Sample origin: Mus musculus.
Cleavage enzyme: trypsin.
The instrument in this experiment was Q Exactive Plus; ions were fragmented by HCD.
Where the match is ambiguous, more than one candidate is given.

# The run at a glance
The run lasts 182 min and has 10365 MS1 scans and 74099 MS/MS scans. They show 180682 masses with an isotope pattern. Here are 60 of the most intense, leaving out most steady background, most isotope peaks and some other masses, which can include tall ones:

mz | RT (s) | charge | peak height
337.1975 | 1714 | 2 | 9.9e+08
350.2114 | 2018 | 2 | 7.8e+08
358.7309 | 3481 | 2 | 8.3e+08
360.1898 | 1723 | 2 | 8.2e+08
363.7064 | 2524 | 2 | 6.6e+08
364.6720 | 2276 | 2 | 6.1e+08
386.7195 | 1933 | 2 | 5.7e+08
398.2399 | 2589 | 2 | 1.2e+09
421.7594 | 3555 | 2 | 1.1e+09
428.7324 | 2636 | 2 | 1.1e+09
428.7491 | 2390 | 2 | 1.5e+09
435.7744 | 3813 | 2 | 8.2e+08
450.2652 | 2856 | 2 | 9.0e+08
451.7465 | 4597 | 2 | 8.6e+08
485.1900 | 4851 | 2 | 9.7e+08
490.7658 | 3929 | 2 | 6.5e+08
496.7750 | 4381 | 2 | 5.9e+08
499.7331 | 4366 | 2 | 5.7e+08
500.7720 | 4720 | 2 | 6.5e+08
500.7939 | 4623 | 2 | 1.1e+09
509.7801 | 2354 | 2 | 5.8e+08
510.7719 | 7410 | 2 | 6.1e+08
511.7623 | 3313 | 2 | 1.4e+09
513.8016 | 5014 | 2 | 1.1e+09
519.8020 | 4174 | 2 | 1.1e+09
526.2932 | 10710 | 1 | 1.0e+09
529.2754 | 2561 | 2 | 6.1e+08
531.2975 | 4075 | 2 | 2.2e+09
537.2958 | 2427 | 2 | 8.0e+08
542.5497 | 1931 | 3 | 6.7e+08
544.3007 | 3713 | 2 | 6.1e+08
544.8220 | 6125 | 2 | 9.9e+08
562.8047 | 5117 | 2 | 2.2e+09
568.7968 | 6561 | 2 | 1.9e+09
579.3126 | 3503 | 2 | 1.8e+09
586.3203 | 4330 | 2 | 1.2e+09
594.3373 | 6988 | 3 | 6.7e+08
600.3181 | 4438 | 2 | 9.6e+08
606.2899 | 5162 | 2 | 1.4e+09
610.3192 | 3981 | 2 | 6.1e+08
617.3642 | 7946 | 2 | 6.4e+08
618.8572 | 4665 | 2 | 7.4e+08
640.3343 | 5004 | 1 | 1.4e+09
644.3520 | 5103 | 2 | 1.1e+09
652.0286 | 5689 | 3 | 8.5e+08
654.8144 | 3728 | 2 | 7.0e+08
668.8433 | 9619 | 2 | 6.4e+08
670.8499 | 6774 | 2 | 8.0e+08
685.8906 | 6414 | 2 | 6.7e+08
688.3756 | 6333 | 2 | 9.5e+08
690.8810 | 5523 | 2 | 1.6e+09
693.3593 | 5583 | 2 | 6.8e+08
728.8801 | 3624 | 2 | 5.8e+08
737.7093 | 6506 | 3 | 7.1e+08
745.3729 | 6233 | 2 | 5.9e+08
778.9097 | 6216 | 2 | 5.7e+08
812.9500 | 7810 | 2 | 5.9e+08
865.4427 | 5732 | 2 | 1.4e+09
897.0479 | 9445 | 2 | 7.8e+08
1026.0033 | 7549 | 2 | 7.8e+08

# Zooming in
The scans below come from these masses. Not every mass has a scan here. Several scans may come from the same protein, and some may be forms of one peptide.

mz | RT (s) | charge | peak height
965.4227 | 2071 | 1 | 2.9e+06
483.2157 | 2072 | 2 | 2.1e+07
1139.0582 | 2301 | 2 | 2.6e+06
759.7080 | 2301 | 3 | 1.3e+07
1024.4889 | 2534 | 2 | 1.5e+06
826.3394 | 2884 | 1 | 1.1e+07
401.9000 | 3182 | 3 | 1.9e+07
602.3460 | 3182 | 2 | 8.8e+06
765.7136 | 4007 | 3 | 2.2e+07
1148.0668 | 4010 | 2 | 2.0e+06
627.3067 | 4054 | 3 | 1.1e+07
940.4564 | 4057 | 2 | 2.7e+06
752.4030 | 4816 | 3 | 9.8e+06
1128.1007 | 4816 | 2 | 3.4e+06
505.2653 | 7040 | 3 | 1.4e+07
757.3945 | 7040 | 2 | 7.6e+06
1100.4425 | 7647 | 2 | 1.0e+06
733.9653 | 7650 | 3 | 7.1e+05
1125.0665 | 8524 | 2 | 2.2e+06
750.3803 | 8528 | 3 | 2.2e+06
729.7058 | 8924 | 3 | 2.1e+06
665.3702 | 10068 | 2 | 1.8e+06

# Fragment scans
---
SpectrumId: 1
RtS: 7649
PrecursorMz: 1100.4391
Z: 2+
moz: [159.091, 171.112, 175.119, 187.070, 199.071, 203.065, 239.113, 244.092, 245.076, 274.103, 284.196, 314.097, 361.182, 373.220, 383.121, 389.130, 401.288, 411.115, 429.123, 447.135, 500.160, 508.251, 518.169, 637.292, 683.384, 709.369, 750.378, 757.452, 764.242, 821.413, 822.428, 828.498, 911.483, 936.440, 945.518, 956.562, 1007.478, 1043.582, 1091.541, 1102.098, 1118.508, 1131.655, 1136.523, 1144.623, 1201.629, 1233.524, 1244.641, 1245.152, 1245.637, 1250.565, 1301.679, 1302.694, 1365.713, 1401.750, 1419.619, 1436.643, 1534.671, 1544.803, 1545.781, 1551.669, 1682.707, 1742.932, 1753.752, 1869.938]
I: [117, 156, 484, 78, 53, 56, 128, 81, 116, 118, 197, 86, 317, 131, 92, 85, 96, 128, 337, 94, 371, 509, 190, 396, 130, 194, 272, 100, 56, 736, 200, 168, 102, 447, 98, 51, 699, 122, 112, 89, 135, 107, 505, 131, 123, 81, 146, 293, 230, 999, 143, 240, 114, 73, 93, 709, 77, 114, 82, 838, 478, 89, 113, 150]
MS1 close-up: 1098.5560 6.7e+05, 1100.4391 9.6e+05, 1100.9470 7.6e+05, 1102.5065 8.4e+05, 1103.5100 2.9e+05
Fragment ions: Imm-W 159.091, y1 175.119, int DA 187.070, int DS 203.065, int NE 244.092, b2 245.076, int SDA 274.103, b3-H2O 314.097, y3 361.182, int DSDA 389.130, b4-H2O 429.123, b4 447.135, b5-H2O 500.160, y4 508.251, b5 518.169, y5 637.292, y6 750.378, b7 764.242, y7 821.413, y8 936.440, y9 1007.478, y10-H2O 1118.508, y10 1136.523, y11 1250.565, y12-NH3 1419.619, y12 1436.643, y13 1551.669, y14 1682.707, y15 1753.752
Best candidate: EDSDAMDWNEADALEFGER [very strong]

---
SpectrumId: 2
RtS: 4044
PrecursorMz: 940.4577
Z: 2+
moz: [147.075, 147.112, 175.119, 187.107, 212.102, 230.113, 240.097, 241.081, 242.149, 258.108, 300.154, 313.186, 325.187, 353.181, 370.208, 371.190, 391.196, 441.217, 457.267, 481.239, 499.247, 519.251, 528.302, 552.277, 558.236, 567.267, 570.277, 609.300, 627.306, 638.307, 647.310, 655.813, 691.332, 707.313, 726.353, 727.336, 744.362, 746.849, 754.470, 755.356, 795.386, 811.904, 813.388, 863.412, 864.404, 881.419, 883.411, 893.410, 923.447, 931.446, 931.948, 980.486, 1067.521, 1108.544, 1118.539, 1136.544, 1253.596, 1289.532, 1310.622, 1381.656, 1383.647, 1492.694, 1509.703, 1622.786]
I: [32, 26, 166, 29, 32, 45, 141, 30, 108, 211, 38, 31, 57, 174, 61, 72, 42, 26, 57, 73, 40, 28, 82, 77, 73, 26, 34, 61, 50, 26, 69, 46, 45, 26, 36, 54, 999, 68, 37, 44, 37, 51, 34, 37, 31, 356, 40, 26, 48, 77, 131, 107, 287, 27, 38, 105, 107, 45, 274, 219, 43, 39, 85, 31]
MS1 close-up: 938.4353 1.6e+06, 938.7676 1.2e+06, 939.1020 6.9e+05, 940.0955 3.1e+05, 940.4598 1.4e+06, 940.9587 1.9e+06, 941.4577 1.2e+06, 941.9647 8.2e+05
Fragment ions: y1 175.119, int SV 187.107, a2 230.113, b2-H2O 240.097, b2-NH3 241.081, int QL 242.149, b2 258.108, int LQA 313.186, b3-H2O 353.181, int QLQ 370.208, b3 371.190, y3 391.196, y8^2+ 441.217, b4-H2O 481.239, b4 499.247, y4 519.251, b5-H2O 552.277, b6-H2O 609.300, b6 627.306, y6 647.310, y12^2+ 655.813, y13^2+ 691.332, y7-H2O 726.353, y7-NH3 727.336, y7 744.362, y14-NH3^2+ 746.849, y14^2+ 755.356, y15^2+ 811.904, b7 813.388, y8-H2O 863.412, y8 881.419, precursor-H2O^2+ 931.446, precursor-NH3^2+ 931.948, y9 980.486, y10 1067.521, a10 1108.544, b10-H2O 1118.539, b10 1136.544, y11 1253.596, y12 1310.622, y13 1381.656, y14-NH3 1492.694, y14 1509.703, y15 1622.786
Best candidate: EQLQAGWSVHPGAQTDR [very strong]

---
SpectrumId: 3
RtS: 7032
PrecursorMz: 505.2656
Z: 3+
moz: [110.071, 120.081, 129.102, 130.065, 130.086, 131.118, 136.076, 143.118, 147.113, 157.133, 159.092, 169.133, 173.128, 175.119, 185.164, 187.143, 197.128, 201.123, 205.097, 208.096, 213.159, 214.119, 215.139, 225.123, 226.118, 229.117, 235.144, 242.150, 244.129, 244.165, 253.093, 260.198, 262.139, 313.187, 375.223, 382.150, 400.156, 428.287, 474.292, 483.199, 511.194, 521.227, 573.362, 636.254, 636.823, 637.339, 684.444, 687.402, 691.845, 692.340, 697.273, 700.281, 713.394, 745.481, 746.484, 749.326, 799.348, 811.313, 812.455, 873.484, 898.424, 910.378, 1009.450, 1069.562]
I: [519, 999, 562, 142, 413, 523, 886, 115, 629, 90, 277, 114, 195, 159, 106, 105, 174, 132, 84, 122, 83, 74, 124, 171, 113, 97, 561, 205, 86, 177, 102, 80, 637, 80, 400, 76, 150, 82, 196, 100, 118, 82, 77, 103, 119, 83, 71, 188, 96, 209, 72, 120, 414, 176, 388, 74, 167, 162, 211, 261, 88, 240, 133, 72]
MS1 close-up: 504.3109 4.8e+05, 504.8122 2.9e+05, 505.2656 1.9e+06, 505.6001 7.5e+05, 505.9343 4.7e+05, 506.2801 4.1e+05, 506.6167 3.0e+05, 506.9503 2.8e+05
Fragment ions: Imm-H 110.071, Imm-F 120.081, y1-H2O 129.102, y1-NH3 130.086, y1 147.113, Imm-W 159.092, int VL-CO 185.164, int LD-CO 201.123, int VL 213.159, int NV 214.119, b2-NH3 225.123, int LD 229.117, b2 242.150, y2-H2O 244.129, int DH 253.093, y2 262.139, int NVV 313.187, y3 375.223, y4 474.292, y5 573.362, y10^2+ 636.823, y6 687.402, y11-H2O^2+ 691.845, y11-NH3^2+ 692.340, y7 873.484
Best candidate: LQFDHWNVVLDK [very strong]

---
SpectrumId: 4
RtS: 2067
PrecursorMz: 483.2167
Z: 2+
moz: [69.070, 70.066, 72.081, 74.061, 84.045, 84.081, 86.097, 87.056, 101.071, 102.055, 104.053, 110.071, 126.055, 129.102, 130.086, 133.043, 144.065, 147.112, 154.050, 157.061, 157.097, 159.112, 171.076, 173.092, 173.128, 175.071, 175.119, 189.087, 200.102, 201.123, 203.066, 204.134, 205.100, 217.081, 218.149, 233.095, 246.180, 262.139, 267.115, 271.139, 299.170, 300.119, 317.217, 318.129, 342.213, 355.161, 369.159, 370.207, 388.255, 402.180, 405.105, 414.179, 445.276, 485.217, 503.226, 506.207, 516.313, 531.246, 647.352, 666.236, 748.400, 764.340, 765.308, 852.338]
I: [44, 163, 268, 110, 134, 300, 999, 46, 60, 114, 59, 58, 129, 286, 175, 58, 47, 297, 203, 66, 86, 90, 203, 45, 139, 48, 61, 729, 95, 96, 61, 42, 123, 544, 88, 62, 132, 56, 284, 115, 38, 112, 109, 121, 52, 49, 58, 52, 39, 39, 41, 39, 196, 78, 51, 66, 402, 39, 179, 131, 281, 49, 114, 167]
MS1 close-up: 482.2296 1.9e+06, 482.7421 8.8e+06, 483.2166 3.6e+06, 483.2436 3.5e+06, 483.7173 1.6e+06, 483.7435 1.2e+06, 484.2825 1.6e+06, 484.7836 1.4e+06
Fragment ions: Imm-V 72.081, Imm-E-H2O 84.045, Imm-K-NH3 84.081, Imm-L/I 86.097, Imm-E 102.055, y1-H2O 129.102, y1-NH3 130.086, Imm-C(cam) 133.043, y1 147.112, a2 173.128, b2 201.123, y2 262.139, int C[Carbamidomethyl]DE 405.105, y4 506.207, y5 666.236, y6 765.308, y7 852.338
Best candidate: ISVC[Carbamidomethyl]DEDK [very strong]

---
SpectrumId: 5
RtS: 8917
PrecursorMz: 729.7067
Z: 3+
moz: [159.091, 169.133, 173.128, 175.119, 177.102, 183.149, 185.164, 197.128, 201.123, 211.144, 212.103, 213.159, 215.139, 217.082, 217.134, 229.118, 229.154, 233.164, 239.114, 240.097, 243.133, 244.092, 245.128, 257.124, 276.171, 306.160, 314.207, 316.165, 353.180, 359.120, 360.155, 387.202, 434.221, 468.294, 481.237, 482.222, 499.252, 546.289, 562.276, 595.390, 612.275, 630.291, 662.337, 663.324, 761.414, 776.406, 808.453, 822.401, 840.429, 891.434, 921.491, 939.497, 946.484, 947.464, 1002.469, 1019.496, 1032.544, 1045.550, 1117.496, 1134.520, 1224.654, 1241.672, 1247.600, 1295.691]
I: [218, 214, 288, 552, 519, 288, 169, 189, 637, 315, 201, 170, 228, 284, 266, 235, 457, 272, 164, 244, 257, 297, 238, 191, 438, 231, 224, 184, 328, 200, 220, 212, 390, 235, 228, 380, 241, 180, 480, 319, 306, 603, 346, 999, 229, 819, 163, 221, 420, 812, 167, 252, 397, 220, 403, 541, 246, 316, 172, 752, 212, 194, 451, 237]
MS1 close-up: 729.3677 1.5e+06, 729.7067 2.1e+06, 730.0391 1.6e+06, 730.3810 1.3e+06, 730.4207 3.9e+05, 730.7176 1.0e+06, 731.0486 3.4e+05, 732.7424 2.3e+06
Fragment ions: y1 175.119, int PL-CO 183.149, int LV-CO 185.164, int LT-H2O 197.128, int LD-CO 201.123, int PL 211.144, int LV 213.159, int LT 215.139, int LD 229.118, b2-H2O 239.114, b2-NH3 240.097, int LE 243.133, int DQ 244.092, b2 257.124, y2 306.160, b3-NH3 353.180, int DQD 359.120, y3 434.221, b4-H2O 481.237, b4-NH3 482.222, b4 499.252, y4 562.276, b5-H2O 612.275, b5 630.291, y5 663.324, y6 776.406, b7 840.429, y7 891.434, b8-H2O 921.491, b8 939.497, y8-NH3 1002.469, y8 1019.496, y9-NH3 1117.496, y9 1134.520, y10 1247.600
Best candidate: QQLEMPLVLDQDLTQQMR at M+1 [very strong]

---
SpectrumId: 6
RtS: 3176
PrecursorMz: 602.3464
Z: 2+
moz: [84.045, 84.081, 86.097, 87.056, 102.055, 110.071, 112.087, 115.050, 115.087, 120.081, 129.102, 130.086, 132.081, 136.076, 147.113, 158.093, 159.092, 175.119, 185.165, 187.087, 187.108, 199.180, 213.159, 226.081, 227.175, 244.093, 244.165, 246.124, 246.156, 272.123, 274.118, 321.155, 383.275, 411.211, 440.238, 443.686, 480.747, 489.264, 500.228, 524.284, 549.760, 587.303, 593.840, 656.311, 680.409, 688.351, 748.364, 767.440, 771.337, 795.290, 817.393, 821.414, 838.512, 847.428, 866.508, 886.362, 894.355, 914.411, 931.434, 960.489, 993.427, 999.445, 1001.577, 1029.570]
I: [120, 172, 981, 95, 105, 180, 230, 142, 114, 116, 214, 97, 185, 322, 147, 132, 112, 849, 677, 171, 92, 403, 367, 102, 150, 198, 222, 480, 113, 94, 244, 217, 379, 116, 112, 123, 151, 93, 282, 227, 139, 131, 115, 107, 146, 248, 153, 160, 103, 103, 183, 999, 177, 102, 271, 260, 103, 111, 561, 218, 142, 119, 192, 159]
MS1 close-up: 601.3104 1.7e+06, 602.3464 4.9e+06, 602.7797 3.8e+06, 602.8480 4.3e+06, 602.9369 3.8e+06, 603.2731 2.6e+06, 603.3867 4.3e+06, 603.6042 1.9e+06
Fragment ions: Imm-E-H2O 84.045, Imm-L/I 86.097, Imm-E 102.055, Imm-R-NH3 112.087, Imm-Y 136.076, y1-NH3 158.093, y1 175.119, int SV 187.108, a2 199.180, b2 227.175, y2-NH3 321.155, b3 383.275, y7^2+ 411.211, y8-NH3^2+ 480.747, y8^2+ 489.264, y4 524.284, b6 680.409, b7 767.440, y7 821.414, a8 838.512, b8 866.508, y8-NH3 960.489, a9 1001.577, b9 1029.570
Best candidate: LIRPAESVYR [very strong]

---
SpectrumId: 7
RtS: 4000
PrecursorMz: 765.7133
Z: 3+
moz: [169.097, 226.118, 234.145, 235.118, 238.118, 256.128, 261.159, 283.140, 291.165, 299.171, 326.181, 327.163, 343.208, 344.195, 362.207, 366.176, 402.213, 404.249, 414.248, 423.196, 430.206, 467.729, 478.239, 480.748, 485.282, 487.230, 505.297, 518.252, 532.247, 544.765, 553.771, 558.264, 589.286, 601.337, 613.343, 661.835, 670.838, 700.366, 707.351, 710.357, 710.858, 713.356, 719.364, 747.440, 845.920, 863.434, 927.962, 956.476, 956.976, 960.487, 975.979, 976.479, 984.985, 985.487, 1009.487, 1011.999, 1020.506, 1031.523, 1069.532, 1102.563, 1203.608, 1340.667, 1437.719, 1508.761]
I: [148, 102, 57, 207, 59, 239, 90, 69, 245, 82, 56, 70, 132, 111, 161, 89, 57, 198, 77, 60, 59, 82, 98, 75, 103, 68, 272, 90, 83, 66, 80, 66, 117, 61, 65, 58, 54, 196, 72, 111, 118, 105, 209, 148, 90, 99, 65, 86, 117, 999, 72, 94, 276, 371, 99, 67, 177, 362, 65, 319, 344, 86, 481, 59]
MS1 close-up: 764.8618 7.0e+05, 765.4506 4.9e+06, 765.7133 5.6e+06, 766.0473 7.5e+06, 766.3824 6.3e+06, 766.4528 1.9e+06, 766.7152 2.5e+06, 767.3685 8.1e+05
Fragment ions: int PA 169.097, int GPA 226.118, int PH 235.118, b3-H2O 238.118, b3 256.128, int GPAG 283.140, a4 299.171, y3-NH3 326.181, b4 327.163, y3 343.208, b5-H2O 366.176, y4 414.248, b6-H2O 423.196, int PAGGF 430.206, int PHTAA 478.239, y9^2+ 480.748, y5 485.282, int PAGGFQ 558.264, y6 613.343, y13-H2O^2+ 661.835, y13^2+ 670.838, y7 700.366, y14-H2O^2+ 710.357, y14-H2O^2+ isotope 710.858, y14^2+ 719.364, y17-NH3^2+ 845.920, y8 863.434, y18^2+ 927.962, y19^2+ 956.476, y19^2+ isotope 956.976, y9 960.487, y20-H2O^2+ 975.979, y20-NH3^2+ 976.479, y20^2+ 984.985, y20^2+ isotope 985.487, y21-NH3^2+ 1011.999, y21^2+ 1020.506, y10 1031.523, y11 1102.563, y12 1203.608, y13 1340.667, y14 1437.719, y15 1508.761
Best candidate: TGPAGGFQAAPHTAAPYSQAAPAR [very strong]

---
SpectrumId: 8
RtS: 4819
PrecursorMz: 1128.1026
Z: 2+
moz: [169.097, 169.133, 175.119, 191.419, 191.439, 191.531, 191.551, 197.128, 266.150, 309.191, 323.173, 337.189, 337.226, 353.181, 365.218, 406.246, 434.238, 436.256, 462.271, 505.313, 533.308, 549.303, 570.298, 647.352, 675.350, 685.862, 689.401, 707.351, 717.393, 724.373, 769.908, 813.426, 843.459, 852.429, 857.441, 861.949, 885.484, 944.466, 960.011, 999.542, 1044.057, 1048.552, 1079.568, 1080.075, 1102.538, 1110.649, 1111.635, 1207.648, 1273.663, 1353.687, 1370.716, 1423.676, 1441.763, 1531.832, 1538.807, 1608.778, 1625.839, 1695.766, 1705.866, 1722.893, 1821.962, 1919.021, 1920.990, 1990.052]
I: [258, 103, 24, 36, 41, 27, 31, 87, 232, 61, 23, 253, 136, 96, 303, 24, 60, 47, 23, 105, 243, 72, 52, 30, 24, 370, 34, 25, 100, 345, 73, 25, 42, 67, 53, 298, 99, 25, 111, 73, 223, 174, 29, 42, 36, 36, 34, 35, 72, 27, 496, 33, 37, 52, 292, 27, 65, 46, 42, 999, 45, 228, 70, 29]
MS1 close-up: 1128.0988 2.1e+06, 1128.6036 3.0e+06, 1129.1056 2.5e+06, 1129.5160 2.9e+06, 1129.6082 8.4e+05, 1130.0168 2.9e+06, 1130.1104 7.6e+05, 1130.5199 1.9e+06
Fragment ions: b2 169.097, int PV-CO 169.133, y1 175.119, int PV 197.128, b3 266.150, a4 309.191, int PPQ 323.173, b4 337.189, int PSPA 353.181, int PAPV 365.218, a5 406.246, b5 434.238, int PAPVP 462.271, a6 505.313, b6 533.308, int PAPVPS 549.303, y6 570.298, int PPQPVQ 647.352, y14^2+ 685.862, a8 689.401, y8-NH3 707.351, b8 717.393, y8 724.373, y16^2+ 769.908, y17^2+ 813.426, y9 852.429, y18^2+ 861.949, b10 885.484, y20^2+ 960.011, y22^2+ 1044.057, y11 1048.552, b13 1207.648, y13 1273.663, y14-NH3 1353.687, y14 1370.716, y15 1441.763, b16 1531.832, y16 1538.807, y17 1625.839, y18-NH3 1705.866, y18 1722.893, y19 1821.962, y20 1919.021, y21 1990.052
Best candidate: PAPAPVPSPAPPQPVQPGPPGGSR [very strong]

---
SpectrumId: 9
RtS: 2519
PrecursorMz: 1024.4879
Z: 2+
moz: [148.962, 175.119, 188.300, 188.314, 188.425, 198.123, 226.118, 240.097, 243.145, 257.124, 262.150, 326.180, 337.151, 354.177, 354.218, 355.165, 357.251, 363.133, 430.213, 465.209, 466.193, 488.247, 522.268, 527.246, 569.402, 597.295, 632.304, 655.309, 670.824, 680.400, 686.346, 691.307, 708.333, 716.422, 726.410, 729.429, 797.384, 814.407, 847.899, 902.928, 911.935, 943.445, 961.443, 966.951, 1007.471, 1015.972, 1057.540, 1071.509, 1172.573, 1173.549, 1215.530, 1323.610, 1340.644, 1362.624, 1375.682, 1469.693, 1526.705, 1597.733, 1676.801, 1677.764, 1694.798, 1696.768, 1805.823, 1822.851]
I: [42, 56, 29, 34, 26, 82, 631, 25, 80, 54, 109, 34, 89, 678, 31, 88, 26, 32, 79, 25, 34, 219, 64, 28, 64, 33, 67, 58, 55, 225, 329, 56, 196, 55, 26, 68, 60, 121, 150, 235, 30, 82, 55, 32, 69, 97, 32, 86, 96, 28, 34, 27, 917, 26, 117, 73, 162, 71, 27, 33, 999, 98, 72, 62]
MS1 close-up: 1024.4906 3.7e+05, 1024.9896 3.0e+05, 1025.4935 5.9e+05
Fragment ions: y1 175.119, a2 198.123, b2 226.118, int QQ 257.124, y2 262.150, a3 326.180, b3-NH3 337.151, b3 354.177, y4 488.247, b5 522.268, y9-H2O^2+ 527.246, y12^2+ 670.824, y6 686.346, b7-NH3 691.307, b7 708.333, y7-NH3 797.384, y7 814.407, y16^2+ 847.899, y17-H2O^2+ 902.928, y17^2+ 911.935, y8 943.445, y18-H2O^2+ 966.951, precursor-NH3^2+ 1015.972, y9 1071.509, y12-NH3 1323.610, y12 1340.644, b13 1362.624, y13 1469.693, y14 1526.705, y15 1597.733, y16-H2O 1676.801, y16-NH3 1677.764, y16 1694.798, y17-NH3 1805.823, y17 1822.851
Best candidate: PQQPAGEPATQEQPTPESR [very strong]

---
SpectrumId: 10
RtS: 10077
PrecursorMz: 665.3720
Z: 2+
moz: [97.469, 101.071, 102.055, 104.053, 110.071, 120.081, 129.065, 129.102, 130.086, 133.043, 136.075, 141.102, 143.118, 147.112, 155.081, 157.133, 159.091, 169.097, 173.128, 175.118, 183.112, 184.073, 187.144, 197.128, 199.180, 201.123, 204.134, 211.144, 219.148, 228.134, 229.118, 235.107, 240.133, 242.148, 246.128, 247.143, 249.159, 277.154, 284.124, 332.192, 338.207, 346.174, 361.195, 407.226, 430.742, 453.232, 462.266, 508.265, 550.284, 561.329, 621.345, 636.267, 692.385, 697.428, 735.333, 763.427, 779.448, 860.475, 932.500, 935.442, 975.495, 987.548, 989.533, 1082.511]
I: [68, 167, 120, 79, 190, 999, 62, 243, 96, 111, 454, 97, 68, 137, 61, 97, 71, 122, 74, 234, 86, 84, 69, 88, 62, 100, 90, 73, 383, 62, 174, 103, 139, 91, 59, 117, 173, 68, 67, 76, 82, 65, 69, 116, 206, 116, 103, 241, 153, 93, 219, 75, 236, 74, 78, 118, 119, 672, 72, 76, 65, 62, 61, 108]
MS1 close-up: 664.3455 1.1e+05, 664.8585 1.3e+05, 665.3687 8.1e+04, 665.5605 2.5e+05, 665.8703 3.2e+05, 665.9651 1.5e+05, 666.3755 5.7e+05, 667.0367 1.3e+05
Fragment ions: a1 101.071, Imm-F 120.081, int PA-CO 141.102, Imm-W 159.091, int PA 169.097, y1 175.118, int LD-CO 201.123, int LD 229.118, int PAA 240.133, b2 242.148, int DPA 284.124, b3-NH3 338.207, y2 361.195, y7^2+ 430.742, b4-NH3 453.232, y3 508.265, b5-NH3 550.284, y4 621.345, y5 692.385, y6 763.427, y7 860.475, y8 975.495
Best candidate: QLLDPAAIFWR [very strong]

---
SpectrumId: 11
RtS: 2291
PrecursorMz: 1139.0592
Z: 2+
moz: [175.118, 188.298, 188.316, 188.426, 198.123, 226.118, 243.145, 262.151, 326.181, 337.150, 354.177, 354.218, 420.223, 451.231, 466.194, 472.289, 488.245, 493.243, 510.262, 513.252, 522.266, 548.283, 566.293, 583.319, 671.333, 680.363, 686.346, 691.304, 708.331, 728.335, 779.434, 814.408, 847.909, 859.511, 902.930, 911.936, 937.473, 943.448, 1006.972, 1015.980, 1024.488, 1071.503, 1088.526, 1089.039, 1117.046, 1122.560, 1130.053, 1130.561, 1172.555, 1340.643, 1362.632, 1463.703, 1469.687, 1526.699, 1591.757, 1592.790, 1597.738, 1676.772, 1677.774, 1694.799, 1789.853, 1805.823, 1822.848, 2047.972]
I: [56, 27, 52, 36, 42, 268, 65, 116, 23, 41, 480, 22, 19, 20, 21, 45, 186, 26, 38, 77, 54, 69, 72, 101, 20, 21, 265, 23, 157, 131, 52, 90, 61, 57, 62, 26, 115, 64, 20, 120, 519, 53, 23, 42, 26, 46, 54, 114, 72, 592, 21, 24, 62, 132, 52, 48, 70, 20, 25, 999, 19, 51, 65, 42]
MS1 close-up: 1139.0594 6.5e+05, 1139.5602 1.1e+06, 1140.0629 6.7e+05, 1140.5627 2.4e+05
Relative to scan 9, the neutral mass is about 229.14 Da heavier. The peaks in common include that scan's y12, y13, y14, y15, y16, y16^2+, y17 and y17^2+. Moved by the same mass: that scan's b3 to 583.319 (b5 here), b7 to 937.473 (b9 here), b13 to 1591.757 (b15 here).
Fragment ions: y1 175.118, int PQ-CO 198.123, int PQ 226.118, y2 262.151, int PQQ 354.177, int PQQP 451.231, y4 488.245, int PQQPA 522.266, b5-NH3 566.293, b5 583.319, b6 680.363, y6 686.346, y7 814.408, y16^2+ 847.909, y17-H2O^2+ 902.930, y17^2+ 911.936, b9 937.473, y8 943.448, y19-NH3^2+ 1015.980, y19^2+ 1024.488, y9 1071.503, y20^2+ 1088.526, precursor-H2O^2+ 1130.053, precursor-NH3^2+ 1130.561, y10 1172.555, y12 1340.643, b14 1463.703, y13 1469.687, y14 1526.699, b15 1591.757, y15 1597.738, y16-H2O 1676.772, y16-NH3 1677.774, y16 1694.799, b17 1789.853, y17-NH3 1805.823, y17 1822.848, y19 2047.972
Best candidate: TKPQQPAGEPATQEQPTPESR [very strong]

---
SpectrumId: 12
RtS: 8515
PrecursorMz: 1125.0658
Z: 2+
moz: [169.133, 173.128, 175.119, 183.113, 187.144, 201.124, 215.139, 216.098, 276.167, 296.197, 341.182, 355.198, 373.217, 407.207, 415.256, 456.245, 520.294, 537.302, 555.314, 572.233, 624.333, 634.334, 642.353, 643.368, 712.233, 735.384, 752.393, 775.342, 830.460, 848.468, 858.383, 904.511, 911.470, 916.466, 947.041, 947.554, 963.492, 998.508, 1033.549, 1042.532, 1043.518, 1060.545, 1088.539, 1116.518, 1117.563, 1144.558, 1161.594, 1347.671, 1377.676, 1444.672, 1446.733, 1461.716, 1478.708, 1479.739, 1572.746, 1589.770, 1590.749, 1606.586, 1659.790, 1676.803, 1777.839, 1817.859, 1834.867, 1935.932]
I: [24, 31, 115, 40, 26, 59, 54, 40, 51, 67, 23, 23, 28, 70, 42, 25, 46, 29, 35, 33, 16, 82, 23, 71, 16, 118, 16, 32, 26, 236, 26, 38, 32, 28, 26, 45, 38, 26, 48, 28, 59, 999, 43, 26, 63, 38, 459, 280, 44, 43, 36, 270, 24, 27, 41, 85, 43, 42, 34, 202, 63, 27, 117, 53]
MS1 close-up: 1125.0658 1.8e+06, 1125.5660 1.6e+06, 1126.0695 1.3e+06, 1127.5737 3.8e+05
Fragment ions: a2 173.128, y1 175.119, b2-H2O 183.113, int TI-CO 187.144, b2 201.124, int TI 215.139, int SQ 216.098, y2 276.167, b3-H2O 296.197, y3 407.207, b4 415.256, y4 520.294, b6-H2O 555.314, y5 634.334, y6 735.384, y7-H2O 830.460, y7 848.468, y8 963.492, y9-H2O 1042.532, y9-NH3 1043.518, y9 1060.545, b10 1088.539, y10-NH3 1144.558, y10 1161.594, y11 1347.671, y12 1461.716, y13-NH3 1572.746, y13 1589.770, y14-NH3 1659.790, y14 1676.803, y15 1777.839, y16-NH3 1817.859, y16 1834.867, y17 1935.932
Best candidate: VTITGTSQNWTPDLTNLMTR [very strong]

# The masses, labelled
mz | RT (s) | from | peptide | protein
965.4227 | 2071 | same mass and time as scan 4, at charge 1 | ISVC[Carbamidomethyl]DEDK | Rph3a (or a close relative)
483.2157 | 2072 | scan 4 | ISVC[Carbamidomethyl]DEDK | Rph3a (or a close relative)
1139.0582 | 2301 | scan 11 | TKPQQPAGEPATQEQPTPESR | Rph3a
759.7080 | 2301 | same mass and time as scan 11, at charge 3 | TKPQQPAGEPATQEQPTPESR | Rph3a
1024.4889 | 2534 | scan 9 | PQQPAGEPATQEQPTPESR | Rph3a
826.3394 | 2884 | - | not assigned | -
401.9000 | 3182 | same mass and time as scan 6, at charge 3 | LIRPAESVYR | Omp
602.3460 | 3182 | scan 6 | LIRPAESVYR | Omp
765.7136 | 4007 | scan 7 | TGPAGGFQAAPHTAAPYSQAAPAR | Rph3a
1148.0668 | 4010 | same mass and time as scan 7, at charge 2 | TGPAGGFQAAPHTAAPYSQAAPAR | Rph3a
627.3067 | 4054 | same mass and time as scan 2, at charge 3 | EQLQAGWSVHPGAQTDR | Rph3a
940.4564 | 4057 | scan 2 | EQLQAGWSVHPGAQTDR | Rph3a
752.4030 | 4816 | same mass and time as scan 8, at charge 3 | PAPAPVPSPAPPQPVQPGPPGGSR | Rph3a
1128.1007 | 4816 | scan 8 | PAPAPVPSPAPPQPVQPGPPGGSR | Rph3a
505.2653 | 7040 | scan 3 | LQFDHWNVVLDK | Omp
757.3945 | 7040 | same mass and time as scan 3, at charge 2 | LQFDHWNVVLDK | Omp
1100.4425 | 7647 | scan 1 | EDSDAMDWNEADALEFGER | Omp
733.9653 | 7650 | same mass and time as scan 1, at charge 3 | EDSDAMDWNEADALEFGER | Omp
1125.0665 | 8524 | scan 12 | VTITGTSQNWTPDLTNLMTR | Omp
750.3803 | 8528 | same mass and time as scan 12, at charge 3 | VTITGTSQNWTPDLTNLMTR | Omp
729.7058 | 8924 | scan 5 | QQLEMPLVLDQDLTQQMR at M+1 | Omp
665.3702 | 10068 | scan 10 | QLLDPAAIFWR | Omp

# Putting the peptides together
- Scans 1, 3, 5, 6, 10 and 12: 6 peptides of Olfactory marker protein (Omp, Q64288). These scans cover residues 9-26, 45-54, 63-74, 78-108 and 110-128 of its 163 residues.
- Scans 2, 4, 7, 8, 9 and 11: 6 peptides of Rabphilin-3A (Rph3a, P47708). These scans cover residues 23-39, 172-192, 277-300, 334-357 and 467-474 of its 681 residues. 1 of the peptides could also come from a close relative.